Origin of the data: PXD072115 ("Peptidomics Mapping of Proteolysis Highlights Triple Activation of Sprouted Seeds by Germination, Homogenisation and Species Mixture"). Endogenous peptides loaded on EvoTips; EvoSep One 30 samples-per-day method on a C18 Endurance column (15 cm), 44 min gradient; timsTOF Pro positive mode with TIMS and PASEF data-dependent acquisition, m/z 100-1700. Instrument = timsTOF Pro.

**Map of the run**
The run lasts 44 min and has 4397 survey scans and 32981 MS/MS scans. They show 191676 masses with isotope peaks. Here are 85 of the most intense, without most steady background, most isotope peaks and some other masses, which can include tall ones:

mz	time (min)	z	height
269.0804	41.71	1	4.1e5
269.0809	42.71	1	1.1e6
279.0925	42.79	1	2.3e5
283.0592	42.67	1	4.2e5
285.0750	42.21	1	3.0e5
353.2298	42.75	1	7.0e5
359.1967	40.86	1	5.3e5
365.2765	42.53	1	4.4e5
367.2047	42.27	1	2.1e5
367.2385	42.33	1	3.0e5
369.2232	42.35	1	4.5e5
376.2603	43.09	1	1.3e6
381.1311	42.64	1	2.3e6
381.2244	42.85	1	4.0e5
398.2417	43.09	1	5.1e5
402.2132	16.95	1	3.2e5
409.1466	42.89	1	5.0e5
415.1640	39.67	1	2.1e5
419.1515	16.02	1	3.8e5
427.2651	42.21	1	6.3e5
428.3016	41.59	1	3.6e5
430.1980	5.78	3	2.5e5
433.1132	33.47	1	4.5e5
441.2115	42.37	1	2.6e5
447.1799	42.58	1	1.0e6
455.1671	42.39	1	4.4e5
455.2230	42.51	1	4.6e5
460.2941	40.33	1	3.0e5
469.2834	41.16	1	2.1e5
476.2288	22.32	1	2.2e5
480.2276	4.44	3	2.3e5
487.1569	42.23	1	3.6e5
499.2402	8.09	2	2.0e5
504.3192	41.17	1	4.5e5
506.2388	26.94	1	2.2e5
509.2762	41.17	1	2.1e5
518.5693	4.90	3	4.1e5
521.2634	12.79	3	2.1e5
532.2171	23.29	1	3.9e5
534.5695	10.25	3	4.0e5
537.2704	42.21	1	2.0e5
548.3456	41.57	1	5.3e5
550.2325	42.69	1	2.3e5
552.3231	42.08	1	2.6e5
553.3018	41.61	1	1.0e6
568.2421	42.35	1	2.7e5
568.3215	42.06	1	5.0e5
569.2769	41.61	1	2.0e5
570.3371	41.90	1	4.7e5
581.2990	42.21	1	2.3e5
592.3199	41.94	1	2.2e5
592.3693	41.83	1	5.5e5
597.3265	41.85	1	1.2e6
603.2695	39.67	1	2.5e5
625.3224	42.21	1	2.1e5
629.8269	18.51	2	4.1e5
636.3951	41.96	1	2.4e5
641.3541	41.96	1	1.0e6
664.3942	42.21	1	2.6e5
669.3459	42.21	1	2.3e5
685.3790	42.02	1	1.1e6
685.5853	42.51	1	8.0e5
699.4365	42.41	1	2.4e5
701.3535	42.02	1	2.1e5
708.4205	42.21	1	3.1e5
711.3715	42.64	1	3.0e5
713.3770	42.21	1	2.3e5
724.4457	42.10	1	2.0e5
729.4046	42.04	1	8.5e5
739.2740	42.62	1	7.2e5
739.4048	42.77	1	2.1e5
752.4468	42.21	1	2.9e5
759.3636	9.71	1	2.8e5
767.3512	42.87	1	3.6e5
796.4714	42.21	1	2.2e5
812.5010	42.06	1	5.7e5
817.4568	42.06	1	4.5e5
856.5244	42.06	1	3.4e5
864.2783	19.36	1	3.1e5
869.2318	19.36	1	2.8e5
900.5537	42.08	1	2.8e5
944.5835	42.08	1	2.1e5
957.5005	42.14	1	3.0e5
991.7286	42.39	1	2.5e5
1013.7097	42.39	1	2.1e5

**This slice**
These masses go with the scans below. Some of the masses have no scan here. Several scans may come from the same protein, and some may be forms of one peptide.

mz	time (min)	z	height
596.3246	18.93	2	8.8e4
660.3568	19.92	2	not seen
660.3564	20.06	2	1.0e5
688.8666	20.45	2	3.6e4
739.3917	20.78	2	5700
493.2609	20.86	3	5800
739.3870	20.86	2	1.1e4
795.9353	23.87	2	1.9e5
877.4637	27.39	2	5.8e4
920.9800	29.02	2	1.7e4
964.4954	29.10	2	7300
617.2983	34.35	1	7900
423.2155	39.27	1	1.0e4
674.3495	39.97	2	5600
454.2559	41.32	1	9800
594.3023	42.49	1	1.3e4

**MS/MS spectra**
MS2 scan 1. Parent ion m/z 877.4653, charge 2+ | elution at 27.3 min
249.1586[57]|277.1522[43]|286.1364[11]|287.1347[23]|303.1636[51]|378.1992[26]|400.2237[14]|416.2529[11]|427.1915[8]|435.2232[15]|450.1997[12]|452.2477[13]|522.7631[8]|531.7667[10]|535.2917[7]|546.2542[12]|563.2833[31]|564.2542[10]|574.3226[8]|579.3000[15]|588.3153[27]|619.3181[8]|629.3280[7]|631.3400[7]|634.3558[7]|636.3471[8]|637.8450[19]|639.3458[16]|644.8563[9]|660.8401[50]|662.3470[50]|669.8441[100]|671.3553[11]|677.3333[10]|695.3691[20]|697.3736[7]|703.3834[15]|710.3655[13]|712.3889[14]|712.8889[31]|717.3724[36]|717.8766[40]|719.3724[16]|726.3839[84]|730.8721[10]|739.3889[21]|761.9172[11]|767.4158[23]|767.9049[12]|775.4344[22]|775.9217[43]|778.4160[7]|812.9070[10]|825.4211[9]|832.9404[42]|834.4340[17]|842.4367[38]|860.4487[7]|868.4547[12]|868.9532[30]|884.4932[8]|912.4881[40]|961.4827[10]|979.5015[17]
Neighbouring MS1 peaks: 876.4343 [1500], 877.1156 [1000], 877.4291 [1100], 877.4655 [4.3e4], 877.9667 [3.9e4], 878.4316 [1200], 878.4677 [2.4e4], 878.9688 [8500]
Top candidate: YITGQVLHPNGGTIVNA
Probability correct: 99%
Runners-up: none
Identified fragments:
a2: 249.1586
b2: 277.1522
y3-NH3: 286.1364
TGQ internal: 287.1347
y3: 303.1636
b3: 378.1992
y4: 416.2529
PNGGT internal: 427.1915
b4: 435.2232
b5-NH3: 546.2542
b5: 563.2833
y6: 574.3226
b12++: 619.3181
y7: 631.3400
a6: 634.3558
b13-H2O++: 660.8401
b6: 662.3470
b13++: 669.8441
b14-H2O++: 717.3724
b14-NH3++: 717.8766
b14++: 726.3839
y15-NH3++: 730.8721
y15++: 739.3889
b15-NH3++: 767.4158
b7: 775.4344
b15++: 775.9217
y9-NH3: 825.4211
b16++: 832.9404
y9: 842.4367
precursor-H2O++: 868.4547
precursor-NH3++: 868.9532
a8: 884.4932
b8: 912.4881
y10-H2O: 961.4827
y10: 979.5015

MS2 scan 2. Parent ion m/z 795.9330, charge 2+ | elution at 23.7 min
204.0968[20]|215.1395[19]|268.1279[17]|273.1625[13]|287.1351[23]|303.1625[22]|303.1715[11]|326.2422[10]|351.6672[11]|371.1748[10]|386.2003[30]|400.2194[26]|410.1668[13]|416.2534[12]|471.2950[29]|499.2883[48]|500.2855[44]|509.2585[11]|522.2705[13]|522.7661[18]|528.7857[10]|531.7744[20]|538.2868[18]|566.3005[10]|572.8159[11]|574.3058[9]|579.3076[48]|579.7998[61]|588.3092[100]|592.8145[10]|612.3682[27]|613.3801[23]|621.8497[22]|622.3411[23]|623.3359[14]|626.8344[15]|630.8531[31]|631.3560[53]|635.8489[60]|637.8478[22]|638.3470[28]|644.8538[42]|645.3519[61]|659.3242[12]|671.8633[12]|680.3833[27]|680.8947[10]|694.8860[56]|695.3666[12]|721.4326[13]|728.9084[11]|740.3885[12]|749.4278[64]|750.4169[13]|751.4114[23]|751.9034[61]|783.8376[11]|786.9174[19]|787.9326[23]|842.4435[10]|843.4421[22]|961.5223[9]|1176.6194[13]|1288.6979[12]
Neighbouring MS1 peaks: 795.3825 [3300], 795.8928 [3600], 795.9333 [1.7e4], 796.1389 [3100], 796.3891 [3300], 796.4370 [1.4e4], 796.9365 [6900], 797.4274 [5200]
Compared with scan 1, the neutral mass is about 163.06 Da lighter. Shared peaks include that scan's y3, y4 and y9. Moved by the same mass: scan 1's b3 to 215.1395 (b2 here), b5 to 400.2194 (b4 here), b6 to 499.2883 (b5 here), b7 to 612.3682 (b6 here), b8 to 749.4278 (b7 here).
Top candidate: ITGQVLHPNGGTIVNA
Probability correct: 99%
Runners-up: none
Identified fragments:
y2: 204.0968
b2: 215.1395
TGQ internal: 287.1351
y3: 303.1625
TGQV internal: 386.2003
b4: 400.2194
y4: 416.2534
a5: 471.2950
b5: 499.2883
b11-H2O++: 528.7857
y11-NH3++: 538.2868
b12-H2O++: 579.3076
b12-NH3++: 579.7998
b12++: 588.3092
b6: 612.3682
b13-H2O++: 635.8489
b13++: 644.8538
b13++ 13C: 645.3519
a7: 721.4326
b7: 749.4278
b15++: 751.4114
precursor-H2O++: 786.9174
y9: 842.4435
b13: 1288.6979

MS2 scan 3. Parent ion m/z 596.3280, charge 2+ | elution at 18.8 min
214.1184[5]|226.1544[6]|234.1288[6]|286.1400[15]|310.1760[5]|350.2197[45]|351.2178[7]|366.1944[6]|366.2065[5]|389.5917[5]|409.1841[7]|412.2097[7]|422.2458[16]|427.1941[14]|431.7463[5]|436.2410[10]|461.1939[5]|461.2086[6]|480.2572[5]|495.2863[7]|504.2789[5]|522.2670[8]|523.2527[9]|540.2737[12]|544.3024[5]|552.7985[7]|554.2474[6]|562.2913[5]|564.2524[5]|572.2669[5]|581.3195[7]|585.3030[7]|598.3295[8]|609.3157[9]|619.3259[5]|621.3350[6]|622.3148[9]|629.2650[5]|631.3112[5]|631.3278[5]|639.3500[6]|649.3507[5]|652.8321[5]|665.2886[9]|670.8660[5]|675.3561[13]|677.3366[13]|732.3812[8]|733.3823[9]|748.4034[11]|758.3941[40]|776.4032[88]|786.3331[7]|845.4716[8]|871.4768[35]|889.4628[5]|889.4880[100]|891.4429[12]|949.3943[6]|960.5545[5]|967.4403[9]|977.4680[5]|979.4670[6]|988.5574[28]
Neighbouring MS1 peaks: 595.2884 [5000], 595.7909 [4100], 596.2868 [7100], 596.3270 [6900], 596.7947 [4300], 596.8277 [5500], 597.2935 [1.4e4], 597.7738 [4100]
Top candidate: VLHPNGGTIVNA
Probability correct: 90%
Runners-up: none
Identified fragments:
VN internal: 214.1184
y3-NH3: 286.1400
b3: 350.2197
PNGGT internal: 427.1941
b9-H2O++: 436.2410
PNGGTI internal: 540.2737
b7: 675.3561
b8-H2O: 758.3941
b8: 776.4032
b9-H2O: 871.4768
b9: 889.4880
b10: 988.5574

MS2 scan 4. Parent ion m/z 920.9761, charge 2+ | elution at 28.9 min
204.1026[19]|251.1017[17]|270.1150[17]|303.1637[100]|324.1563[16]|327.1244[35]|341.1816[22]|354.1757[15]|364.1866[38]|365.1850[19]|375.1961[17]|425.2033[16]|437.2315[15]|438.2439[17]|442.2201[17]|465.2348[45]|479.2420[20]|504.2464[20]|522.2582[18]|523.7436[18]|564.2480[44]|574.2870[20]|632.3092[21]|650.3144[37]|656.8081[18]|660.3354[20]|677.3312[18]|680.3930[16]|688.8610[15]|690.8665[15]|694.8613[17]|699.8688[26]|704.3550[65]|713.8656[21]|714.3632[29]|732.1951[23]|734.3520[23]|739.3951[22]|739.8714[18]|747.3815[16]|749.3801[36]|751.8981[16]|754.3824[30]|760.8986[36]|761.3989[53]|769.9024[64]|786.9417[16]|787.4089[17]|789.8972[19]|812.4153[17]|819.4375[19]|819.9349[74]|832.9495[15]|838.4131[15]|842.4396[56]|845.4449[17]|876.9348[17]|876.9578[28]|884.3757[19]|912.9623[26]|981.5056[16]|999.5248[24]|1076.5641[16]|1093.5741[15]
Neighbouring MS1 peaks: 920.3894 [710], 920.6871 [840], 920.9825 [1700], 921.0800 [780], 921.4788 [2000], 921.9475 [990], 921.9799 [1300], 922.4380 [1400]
Relative to scan 1, this peptide measures about 87.02 Da heavier. Shared peaks include that scan's y3, y9 and y15++. Moved by the same mass, divided by the ion's charge: that scan's b5 to 650.3144 (b6 here), b6 to 749.3801 (b7 here), b8 to 999.5248 (b9 here), b14++ to 769.9024 (b15++ here), b15++ to 819.4375 (b16++ here).
Top candidate: SYITGQVLHPNGGTIVNA
Probability correct: 99%
Runners-up: none
Identified fragments:
b2: 251.1017
y3: 303.1637
b3: 364.1866
b4: 465.2348
b5-H2O: 504.2464
b5: 522.2582
b6-H2O: 632.3092
b6: 650.3144
y14++: 688.8610
b14-H2O++: 704.3550
y15++: 739.3951
b7: 749.3801
b15-H2O++: 760.8986
b15-NH3++: 761.3989
b15++: 769.9024
y16-H2O++: 786.9417
y16-NH3++: 787.4089
b16++: 819.4375
y9: 842.4396
b8-NH3: 845.4449
b9-H2O: 981.5056
b9: 999.5248

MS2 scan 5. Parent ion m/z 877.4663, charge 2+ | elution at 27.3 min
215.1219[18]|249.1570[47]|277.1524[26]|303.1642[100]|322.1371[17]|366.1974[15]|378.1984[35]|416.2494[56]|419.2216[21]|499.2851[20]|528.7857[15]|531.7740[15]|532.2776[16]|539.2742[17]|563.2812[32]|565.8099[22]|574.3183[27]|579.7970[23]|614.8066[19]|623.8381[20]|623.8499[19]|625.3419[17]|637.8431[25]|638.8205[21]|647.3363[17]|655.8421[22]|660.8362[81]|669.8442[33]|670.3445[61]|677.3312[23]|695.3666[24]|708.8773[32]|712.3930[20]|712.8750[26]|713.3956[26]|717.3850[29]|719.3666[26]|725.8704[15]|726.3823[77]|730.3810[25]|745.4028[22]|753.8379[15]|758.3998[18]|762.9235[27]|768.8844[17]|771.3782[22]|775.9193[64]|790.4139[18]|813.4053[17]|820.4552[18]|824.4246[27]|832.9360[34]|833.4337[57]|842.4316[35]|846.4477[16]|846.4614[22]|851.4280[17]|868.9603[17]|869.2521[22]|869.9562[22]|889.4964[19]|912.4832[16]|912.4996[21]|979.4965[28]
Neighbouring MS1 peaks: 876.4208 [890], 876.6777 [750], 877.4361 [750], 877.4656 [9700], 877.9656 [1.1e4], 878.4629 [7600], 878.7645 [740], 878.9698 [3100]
Same precursor as scan 1 and at about the same time. Shared peaks include scan 1's b14++, b15++, b16++, y3, y4, y6, y9 and y10.
Top candidate: YITGQVLHPNGGTIVNA
Probability correct: 99%
Runners-up: none
Identified fragments:
a2: 249.1570
b2: 277.1524
y3: 303.1642
b3: 378.1984
y4: 416.2494
y5-H2O: 499.2851
b5: 563.2812
y6: 574.3183
b13-H2O++: 660.8362
b13++: 669.8442
b14-H2O++: 717.3850
b14++: 726.3823
y15-H2O++: 730.3810
b7-NH3: 758.3998
b15++: 775.9193
y9-H2O: 824.4246
b16++: 832.9360
b16++ 13C: 833.4337
y9: 842.4316
precursor-NH3++: 868.9603
b8: 912.4996
y10: 979.4965

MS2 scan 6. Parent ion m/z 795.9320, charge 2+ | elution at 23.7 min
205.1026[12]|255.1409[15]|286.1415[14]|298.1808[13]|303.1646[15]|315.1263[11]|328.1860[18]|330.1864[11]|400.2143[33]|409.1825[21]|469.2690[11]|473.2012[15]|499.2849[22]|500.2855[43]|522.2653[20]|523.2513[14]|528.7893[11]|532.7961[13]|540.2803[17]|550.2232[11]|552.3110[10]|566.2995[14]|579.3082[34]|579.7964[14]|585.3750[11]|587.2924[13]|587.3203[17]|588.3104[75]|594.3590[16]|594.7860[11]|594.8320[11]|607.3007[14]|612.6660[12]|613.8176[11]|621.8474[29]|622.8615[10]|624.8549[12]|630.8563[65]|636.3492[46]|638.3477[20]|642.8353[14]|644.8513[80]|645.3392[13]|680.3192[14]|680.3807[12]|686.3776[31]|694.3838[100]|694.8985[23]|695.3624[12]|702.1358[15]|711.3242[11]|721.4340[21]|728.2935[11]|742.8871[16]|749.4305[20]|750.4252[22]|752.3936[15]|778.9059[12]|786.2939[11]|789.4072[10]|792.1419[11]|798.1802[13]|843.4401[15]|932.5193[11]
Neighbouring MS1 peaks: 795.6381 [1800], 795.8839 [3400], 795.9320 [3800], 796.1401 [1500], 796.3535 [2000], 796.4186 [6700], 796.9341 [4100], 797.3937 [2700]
The same precursor as scan 2 and at about the same time. Recurring here: scan 2's b4, b5, b7, b12++, b13++ and y3.
Top candidate: ITGQVLHPNGGTIVNA
Probability correct: 65%
Runners-up: none
Identified fragments:
y3-NH3: 286.1415
y3: 303.1646
b4: 400.2143
b5: 499.2849
b12-H2O++: 579.3082
b12-NH3++: 579.7964
y12-H2O++: 587.3203
b12++: 588.3104
b6-H2O: 594.3590
b13++: 644.8513
b14++: 694.3838
a7: 721.4340
b15-NH3++: 742.8871
b7: 749.4305

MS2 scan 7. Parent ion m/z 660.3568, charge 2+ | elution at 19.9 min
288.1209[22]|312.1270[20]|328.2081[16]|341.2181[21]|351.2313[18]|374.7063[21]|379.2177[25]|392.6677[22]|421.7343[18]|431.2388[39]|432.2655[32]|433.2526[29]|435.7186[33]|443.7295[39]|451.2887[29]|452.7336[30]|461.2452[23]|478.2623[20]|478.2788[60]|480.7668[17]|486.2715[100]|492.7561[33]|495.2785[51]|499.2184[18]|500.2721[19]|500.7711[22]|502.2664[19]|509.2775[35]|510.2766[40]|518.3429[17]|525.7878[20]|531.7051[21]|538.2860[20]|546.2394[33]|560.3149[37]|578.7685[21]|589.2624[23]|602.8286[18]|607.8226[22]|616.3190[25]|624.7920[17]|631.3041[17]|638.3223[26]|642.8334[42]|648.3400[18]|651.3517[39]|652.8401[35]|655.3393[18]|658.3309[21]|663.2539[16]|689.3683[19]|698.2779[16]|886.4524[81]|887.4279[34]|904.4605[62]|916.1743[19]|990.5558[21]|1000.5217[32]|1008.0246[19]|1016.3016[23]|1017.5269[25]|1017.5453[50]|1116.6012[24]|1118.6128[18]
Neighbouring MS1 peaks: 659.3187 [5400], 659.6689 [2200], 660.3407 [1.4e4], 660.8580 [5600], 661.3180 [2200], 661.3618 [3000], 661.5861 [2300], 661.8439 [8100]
Against scan 3, the neutral mass is about 128.06 Da heavier. Shifted by that mass: scan 3's b3 to 478.2788 (b4 here), b8 to 904.4605 (b9 here), b9 to 1017.5453 (b10 here), b10 to 1116.6012 (b11 here).
Top candidate: QVLHPNGGTIVNA
Probability correct: 99%
Runners-up: none
Identified fragments:
b3: 341.2181
b9-H2O++: 443.7295
b9++: 452.7336
b4-NH3: 461.2452
b4: 478.2788
y5-NH3: 500.2721
b10-NH3++: 500.7711
b10++: 509.2775
y11-NH3++: 538.2860
precursor-H2O++: 651.3517
b6: 689.3683
b9-H2O: 886.4524
b9-NH3: 887.4279
b9: 904.4605
b10-NH3: 1000.5217
b10: 1017.5453
b11: 1116.6012

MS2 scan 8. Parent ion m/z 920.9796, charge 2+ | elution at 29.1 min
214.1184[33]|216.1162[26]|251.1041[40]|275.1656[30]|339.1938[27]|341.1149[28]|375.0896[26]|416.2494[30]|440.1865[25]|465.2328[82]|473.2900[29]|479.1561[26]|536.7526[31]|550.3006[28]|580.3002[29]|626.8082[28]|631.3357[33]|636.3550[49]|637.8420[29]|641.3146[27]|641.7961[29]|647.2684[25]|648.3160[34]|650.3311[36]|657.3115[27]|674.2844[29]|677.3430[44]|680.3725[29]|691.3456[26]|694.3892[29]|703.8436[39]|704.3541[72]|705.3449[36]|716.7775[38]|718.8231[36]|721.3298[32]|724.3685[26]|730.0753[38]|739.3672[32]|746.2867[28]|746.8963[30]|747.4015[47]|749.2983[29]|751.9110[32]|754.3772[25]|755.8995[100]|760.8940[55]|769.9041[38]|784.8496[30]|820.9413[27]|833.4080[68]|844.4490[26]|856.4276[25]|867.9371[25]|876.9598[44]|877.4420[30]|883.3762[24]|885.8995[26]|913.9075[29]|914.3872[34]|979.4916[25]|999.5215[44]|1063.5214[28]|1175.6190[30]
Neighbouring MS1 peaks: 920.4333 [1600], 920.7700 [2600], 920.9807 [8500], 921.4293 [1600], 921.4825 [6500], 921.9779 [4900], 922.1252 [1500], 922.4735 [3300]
Same precursor as scan 4 and at about the same time. Recurring here: scan 4's b2, b4, b9 and b15++.
Top candidate: SYITGQVLHPNGGTIVNA
Probability correct: 65%
Runners-up: none
Identified fragments:
b2: 251.1041
y4: 416.2494
b4: 465.2328
y7: 631.3357
b14-H2O++: 704.3541
b15-H2O++: 760.8940
b15++: 769.9041
b8-H2O: 844.4490
b17-NH3++: 867.9371
y10: 979.4916
b9: 999.5215

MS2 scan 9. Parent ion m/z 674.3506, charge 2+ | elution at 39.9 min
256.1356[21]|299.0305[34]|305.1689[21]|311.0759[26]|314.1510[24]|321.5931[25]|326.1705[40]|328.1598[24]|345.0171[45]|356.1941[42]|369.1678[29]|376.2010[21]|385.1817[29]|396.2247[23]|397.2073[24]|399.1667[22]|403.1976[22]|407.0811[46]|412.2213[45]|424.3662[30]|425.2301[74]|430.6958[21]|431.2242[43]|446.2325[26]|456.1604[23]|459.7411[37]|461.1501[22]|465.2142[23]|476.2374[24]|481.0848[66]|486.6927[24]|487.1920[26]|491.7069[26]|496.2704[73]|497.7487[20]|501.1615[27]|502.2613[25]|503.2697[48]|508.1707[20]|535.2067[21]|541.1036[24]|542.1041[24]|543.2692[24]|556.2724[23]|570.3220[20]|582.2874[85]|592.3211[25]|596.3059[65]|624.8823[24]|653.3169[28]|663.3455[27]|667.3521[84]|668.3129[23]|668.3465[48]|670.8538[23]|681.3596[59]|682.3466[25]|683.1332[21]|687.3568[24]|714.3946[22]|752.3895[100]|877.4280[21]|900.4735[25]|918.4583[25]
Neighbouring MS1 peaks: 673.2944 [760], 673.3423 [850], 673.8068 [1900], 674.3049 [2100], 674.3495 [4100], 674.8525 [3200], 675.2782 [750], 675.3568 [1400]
Top candidate: AGQPVEVAPSFVF
Probability correct: 90%
Runners-up: none
Identified fragments:
PVE internal: 326.1705
EVAP internal: 397.2073
APSF internal: 403.1976
y3: 412.2213
b6: 582.2874
y5: 596.3059
b7-H2O: 663.3455
y6: 667.3521
b7: 681.3596
b8: 752.3895
b10-H2O: 918.4583

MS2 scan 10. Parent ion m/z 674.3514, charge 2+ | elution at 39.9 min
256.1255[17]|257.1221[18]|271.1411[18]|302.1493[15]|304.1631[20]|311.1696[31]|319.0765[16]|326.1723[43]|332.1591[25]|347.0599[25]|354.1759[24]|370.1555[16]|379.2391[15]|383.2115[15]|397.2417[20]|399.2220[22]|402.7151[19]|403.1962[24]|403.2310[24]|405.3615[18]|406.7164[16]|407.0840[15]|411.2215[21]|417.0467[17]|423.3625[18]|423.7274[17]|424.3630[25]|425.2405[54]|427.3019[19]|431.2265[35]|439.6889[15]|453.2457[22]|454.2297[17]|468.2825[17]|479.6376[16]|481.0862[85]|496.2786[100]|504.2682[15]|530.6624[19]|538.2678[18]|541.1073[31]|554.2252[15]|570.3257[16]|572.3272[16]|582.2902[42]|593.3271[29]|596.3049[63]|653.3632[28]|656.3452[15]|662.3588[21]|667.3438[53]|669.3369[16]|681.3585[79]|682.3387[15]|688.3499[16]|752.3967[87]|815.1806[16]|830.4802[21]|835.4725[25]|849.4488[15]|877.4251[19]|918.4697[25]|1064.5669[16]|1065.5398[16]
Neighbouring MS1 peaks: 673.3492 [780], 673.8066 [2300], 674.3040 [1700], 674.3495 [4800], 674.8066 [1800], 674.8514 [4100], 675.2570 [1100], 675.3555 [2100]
The same precursor as scan 9 and at about the same time. Shared peaks include that scan's b6, b7, b8, y5 and y6.
Top candidate: AGQPVEVAPSFVF
Probability correct: 99%
Runners-up: none
Identified fragments:
b3: 257.1221
PVE internal: 326.1723
PSF internal: 332.1591
b4: 354.1759
VEVA internal: 399.2220
APSF internal: 403.1962
PVEV internal: 425.2405
PSFV internal: 431.2265
b5: 453.2457
QPVE internal: 454.2297
PVEVA internal: 496.2786
b6: 582.2902
PVEVAP internal: 593.3271
y5: 596.3049
a7: 653.3632
y6: 667.3438
b7: 681.3585
b8: 752.3967
b9: 849.4488
b10-H2O: 918.4697
b11-H2O: 1065.5398

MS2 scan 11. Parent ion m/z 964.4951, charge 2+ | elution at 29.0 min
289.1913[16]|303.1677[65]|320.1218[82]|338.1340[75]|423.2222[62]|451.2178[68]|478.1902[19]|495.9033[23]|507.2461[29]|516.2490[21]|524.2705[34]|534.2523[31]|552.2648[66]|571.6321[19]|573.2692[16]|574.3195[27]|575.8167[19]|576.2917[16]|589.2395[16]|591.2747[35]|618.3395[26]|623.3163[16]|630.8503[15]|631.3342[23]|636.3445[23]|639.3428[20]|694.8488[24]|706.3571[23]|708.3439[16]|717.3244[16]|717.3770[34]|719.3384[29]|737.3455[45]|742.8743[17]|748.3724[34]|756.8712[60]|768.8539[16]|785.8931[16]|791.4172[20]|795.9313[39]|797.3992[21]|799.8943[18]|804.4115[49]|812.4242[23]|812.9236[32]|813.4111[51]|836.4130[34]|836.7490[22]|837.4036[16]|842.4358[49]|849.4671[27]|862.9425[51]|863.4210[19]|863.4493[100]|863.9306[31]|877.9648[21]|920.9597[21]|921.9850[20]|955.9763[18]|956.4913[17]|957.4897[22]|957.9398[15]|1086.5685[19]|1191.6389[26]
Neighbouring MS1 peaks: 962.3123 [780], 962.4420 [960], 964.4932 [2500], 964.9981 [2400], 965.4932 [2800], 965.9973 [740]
Compared with scan 4, this peptide measures about 87.04 Da heavier. Recurring here: scan 4's y3 and y9. Shifted by that mass: scan 4's b2 to 338.1340 (b3 here), b3 to 451.2178 (b4 here), b4 to 552.2648 (b5 here), b6 to 737.3455 (b7 here), b7 to 836.4130 (b8 here).
Top candidate: SSYITGQVLHPNGGTIVNA
Probability correct: 99%
Runners-up: none
Identified fragments:
y3: 303.1677
b3-H2O: 320.1218
b3: 338.1340
a4: 423.2222
b4: 451.2178
a5: 524.2705
b5-H2O: 534.2523
b5: 552.2648
y6: 574.3195
b6-H2O: 591.2747
y7: 631.3342
b14++: 706.3571
b7-H2O: 719.3384
b7: 737.3455
b15-NH3++: 748.3724
b15++: 756.8712
y16++: 795.9313
b16-H2O++: 804.4115
b16++: 813.4111
b8: 836.4130
y9: 842.4358
b17++: 862.9425
b17++ 13C: 863.4493
precursor-NH3++: 955.9763
b10: 1086.5685
y12: 1191.6389

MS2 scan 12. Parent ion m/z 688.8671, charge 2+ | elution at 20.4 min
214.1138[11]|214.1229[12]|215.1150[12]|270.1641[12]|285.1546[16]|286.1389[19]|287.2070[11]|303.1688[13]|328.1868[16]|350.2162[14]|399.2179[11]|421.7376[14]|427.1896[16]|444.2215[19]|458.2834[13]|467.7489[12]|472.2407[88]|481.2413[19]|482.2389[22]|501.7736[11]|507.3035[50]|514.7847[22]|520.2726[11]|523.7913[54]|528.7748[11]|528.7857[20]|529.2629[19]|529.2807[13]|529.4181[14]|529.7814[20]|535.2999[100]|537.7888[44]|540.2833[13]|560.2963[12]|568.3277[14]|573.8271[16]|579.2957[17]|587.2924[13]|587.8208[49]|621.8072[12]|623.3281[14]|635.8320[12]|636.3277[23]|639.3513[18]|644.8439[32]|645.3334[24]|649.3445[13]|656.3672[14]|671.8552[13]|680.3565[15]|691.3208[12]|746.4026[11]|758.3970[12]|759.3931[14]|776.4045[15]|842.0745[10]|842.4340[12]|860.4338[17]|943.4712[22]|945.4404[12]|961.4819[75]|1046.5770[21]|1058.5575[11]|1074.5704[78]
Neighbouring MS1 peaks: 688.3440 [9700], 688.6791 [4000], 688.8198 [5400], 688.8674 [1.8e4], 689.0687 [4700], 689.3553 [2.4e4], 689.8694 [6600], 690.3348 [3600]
Relative to scan 7, this peptide measures about 57.02 Da heavier. Moved by the same mass, divided by the ion's charge: scan 7's b4 to 535.2999 (b5 here), b6 to 746.4026 (b7 here), b9 to 961.4819 (b10 here), b9++ to 481.2413 (b10++ here), b10 to 1074.5704 (b11 here).
Top candidate: GQVLHPNGGTIVNA
Probability correct: 90%
Runners-up: none
Identified fragments:
b3: 285.1546
y3-NH3: 286.1389
y3: 303.1688
VLH internal: 350.2162
y4-NH3: 399.2179
b10-H2O++: 472.2407
b10++: 481.2413
a5: 507.3035
b11-H2O++: 528.7857
b11-NH3++: 529.2807
b5: 535.2999
b11++: 537.7888
y12-NH3++: 587.8208
b13-NH3++: 635.8320
precursor-NH3++: 680.3565
b7: 746.4026
y9: 842.4340
b9: 860.4338
b10-H2O: 943.4712
b10: 961.4819
a11: 1046.5770
b11: 1074.5704

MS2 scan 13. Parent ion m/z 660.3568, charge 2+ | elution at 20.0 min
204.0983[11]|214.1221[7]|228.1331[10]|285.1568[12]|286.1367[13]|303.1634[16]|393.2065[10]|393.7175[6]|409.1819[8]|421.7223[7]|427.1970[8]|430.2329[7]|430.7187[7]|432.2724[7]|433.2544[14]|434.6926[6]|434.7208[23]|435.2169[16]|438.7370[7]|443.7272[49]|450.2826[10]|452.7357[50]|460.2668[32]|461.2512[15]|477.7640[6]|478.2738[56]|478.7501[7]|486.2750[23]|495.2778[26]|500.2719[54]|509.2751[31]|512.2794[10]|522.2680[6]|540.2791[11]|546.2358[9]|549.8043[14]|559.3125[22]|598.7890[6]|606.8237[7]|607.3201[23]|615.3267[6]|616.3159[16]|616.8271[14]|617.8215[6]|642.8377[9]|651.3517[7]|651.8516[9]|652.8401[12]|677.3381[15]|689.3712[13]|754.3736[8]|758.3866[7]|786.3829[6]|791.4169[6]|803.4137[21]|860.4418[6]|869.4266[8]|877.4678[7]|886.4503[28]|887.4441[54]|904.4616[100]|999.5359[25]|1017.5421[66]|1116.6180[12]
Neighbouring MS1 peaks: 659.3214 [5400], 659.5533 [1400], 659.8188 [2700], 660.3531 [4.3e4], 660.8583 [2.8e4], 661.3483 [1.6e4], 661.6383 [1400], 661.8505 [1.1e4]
Same precursor as scan 7 and at about the same time. Recurring here: that scan's b4, b6, b9, b9++, b10, b10++ and b11.
Top candidate: QVLHPNGGTIVNA
Probability correct: 99%
Runners-up: none
Identified fragments:
y2: 204.0983
b2: 228.1331
y3-H2O: 285.1568
y3-NH3: 286.1367
y3: 303.1634
b8-H2O++: 393.2065
b9-H2O++: 443.7272
a4: 450.2826
b9++: 452.7357
b4-H2O: 460.2668
b4-NH3: 461.2512
b4: 478.2738
y5-NH3: 500.2719
b10++: 509.2751
PNGGTI internal: 540.2791
b11-H2O++: 549.8043
b12-H2O++: 606.8237
b12-NH3++: 607.3201
precursor-H2O++: 651.3517
precursor-NH3++: 651.8516
b6: 689.3712
b8-NH3: 786.3829
b8: 803.4137
b9-H2O: 886.4503
b9-NH3: 887.4441
b9: 904.4616
b10-H2O: 999.5359
b10: 1017.5421
b11: 1116.6180

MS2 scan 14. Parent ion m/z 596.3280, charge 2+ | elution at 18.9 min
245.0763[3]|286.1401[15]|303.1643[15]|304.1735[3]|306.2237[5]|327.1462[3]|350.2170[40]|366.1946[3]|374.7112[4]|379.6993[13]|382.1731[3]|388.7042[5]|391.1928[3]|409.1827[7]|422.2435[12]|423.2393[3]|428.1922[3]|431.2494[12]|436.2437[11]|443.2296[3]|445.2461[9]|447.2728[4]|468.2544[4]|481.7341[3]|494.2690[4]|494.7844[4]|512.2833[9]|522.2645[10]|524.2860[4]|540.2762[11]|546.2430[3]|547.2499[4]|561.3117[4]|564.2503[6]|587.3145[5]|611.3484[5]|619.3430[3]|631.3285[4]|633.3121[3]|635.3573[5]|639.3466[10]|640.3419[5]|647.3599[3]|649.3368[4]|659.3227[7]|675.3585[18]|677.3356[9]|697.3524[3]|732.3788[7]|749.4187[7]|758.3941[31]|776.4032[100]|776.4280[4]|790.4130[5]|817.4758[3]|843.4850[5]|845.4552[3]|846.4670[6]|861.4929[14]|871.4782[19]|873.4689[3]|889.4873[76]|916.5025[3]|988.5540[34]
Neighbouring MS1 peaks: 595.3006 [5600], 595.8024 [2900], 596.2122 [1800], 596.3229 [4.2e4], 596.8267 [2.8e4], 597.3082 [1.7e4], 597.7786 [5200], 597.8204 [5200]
Same precursor as scan 3 and at about the same time. Shared peaks include scan 3's b3, b7, b8, b9 and b10.
Top candidate: VLHPNGGTIVNA
Probability correct: 99%
Runners-up: none
Identified fragments:
y3-NH3: 286.1401
y3: 303.1643
b3: 350.2170
b8-H2O++: 379.6993
b8++: 388.7042
b9-H2O++: 436.2437
b9++: 445.2461
b4: 447.2728
y10-NH3++: 481.7341
b10++: 494.7844
PNGGTI internal: 540.2762
b5: 561.3117
precursor-H2O++: 587.3145
a7: 647.3599
b7: 675.3585
b8-H2O: 758.3941
b8: 776.4032
a9: 861.4929
b9-H2O: 871.4782
b9: 889.4873
b10: 988.5540

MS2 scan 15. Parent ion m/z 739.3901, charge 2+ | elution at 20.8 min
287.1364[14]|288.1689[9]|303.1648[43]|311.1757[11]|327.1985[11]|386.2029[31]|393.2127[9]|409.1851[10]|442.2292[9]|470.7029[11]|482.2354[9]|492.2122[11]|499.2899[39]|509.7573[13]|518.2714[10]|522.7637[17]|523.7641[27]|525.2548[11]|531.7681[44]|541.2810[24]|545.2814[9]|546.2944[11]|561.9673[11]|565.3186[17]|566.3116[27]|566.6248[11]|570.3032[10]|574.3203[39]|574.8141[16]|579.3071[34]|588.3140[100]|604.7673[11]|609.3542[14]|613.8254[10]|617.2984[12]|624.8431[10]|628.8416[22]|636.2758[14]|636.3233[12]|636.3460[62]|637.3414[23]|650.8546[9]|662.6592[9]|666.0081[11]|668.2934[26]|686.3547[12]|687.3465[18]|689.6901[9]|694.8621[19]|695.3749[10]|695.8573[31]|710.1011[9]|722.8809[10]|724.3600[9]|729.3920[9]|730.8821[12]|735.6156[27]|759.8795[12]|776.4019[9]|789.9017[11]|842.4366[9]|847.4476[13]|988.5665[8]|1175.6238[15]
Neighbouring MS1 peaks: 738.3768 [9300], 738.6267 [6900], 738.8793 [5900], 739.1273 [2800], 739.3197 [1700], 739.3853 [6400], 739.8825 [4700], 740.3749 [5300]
Compared with scan 12, this peptide measures about 101.05 Da heavier. Recurring here: that scan's y3 and y9. Shifted by that mass, divided by the ion's charge: scan 12's b3 to 386.2029 (b4 here), b5 to 636.3460 (b6 here), b7 to 847.4476 (b8 here), b10++ to 531.7681 (b11++ here), b11 to 1175.6238 (b12 here).
Top candidate: TGQVLHPNGGTIVNA
Probability correct: 99%
Runners-up: none
Identified fragments:
b3: 287.1364
y3: 303.1648
b4: 386.2029
b5: 499.2899
b11-H2O++: 522.7637
b11++: 531.7681
y6: 574.3203
b12-H2O++: 579.3071
b12++: 588.3140
b13-H2O++: 628.8416
b6: 636.3460
b14-NH3++: 686.3547
b14++: 694.8621
precursor-NH3++: 730.8821
y9: 842.4366
b8: 847.4476
b12: 1175.6238

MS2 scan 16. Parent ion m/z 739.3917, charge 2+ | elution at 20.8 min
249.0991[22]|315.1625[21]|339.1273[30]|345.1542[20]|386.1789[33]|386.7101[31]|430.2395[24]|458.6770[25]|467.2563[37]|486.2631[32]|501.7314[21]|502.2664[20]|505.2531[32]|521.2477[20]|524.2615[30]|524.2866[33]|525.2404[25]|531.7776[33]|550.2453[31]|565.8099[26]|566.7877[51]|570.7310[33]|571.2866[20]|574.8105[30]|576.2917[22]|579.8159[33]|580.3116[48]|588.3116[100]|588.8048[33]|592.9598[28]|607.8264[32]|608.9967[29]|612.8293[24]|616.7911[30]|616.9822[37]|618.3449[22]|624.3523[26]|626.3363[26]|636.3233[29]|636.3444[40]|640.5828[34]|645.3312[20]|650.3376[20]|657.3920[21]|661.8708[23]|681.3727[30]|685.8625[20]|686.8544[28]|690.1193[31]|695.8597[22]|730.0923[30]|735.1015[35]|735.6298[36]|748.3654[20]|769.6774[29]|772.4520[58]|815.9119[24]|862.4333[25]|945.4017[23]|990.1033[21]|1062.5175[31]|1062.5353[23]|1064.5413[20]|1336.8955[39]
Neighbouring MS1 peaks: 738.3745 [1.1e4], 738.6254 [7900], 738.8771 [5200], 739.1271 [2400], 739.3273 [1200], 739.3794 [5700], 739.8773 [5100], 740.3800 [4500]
Top candidate: unidentified

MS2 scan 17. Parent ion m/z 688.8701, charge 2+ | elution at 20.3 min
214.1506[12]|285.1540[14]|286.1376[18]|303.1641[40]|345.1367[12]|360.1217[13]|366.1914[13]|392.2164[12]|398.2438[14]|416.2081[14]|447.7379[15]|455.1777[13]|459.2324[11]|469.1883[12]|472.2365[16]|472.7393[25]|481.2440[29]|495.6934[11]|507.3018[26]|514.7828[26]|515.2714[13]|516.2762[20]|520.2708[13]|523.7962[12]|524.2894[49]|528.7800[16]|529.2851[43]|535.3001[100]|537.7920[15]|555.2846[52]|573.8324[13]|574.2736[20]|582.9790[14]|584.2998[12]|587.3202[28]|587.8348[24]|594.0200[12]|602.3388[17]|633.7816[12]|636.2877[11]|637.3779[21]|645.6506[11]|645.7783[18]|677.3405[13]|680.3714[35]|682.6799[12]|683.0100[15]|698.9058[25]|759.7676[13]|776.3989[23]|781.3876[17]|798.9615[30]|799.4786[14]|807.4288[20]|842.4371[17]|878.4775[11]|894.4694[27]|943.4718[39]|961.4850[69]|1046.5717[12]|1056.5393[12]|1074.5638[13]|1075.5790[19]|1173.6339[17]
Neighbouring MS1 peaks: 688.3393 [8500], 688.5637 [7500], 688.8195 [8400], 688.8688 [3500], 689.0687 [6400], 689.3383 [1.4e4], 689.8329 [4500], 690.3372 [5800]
Same precursor as scan 12 and at about the same time. Shared peaks include that scan's b3, b5, b10, b10++, b11, b11++, y3 and y9.
Top candidate: GQVLHPNGGTIVNA
Probability correct: 90%
Runners-up: none
Identified fragments:
b3: 285.1540
y3-NH3: 286.1376
y3: 303.1641
b4: 398.2438
b10-H2O++: 472.2365
b10-NH3++: 472.7393
b10++: 481.2440
a5: 507.3018
b11-H2O++: 528.7800
b5: 535.3001
b11++: 537.7920
b12++: 587.3202
y9: 842.4371
b10-H2O: 943.4718
b10: 961.4850
a11: 1046.5717
b11-H2O: 1056.5393
b11: 1074.5638
b12: 1173.6339

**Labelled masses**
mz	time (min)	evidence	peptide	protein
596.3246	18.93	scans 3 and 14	VLHPNGGTIVNA	NADPH-dependent aldehyde reductase 1, chloroplastic-like (A0A1S2XVM2)
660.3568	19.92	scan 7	QVLHPNGGTIVNA	NADPH-dependent aldehyde reductase 1, chloroplastic-like (A0A1S2XVM2)
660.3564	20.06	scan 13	QVLHPNGGTIVNA	NADPH-dependent aldehyde reductase 1, chloroplastic-like (A0A1S2XVM2)
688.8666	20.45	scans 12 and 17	GQVLHPNGGTIVNA	NADPH-dependent aldehyde reductase 1, chloroplastic-like (A0A1S2XVM2)
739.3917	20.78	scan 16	unlabelled	-
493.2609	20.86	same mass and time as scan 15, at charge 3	TGQVLHPNGGTIVNA	NADPH-dependent aldehyde reductase 1, chloroplastic-like (A0A1S2XVM2)
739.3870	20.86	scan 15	TGQVLHPNGGTIVNA	NADPH-dependent aldehyde reductase 1, chloroplastic-like (A0A1S2XVM2)
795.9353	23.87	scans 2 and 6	ITGQVLHPNGGTIVNA	NADPH-dependent aldehyde reductase 1, chloroplastic-like (A0A1S2XVM2)
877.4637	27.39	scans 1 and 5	YITGQVLHPNGGTIVNA	NADPH-dependent aldehyde reductase 1, chloroplastic-like (A0A1S2XVM2)
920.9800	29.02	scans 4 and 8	SYITGQVLHPNGGTIVNA	NADPH-dependent aldehyde reductase 1, chloroplastic-like (A0A1S2XVM2)
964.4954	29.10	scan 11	SSYITGQVLHPNGGTIVNA	NADPH-dependent aldehyde reductase 1, chloroplastic-like (A0A1S2XVM2)
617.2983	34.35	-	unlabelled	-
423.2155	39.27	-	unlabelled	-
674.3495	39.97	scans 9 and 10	AGQPVEVAPSFVF	NADPH-dependent aldehyde reductase 1, chloroplastic-like (A0A1S2XVM2)
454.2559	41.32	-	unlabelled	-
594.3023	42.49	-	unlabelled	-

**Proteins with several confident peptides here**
- Scans 1, 2, 3, 4, 5, 7, 9, 10, 11, 12, 13, 14, 15 and 17: 9 peptides of NADPH-dependent aldehyde reductase 1, chloroplastic-like (LOC101506833, A0A1S2XVM2). These scans cover residues 287-299 and 306-324 of its 324 residues. Scans 6 and 8 may belong here too.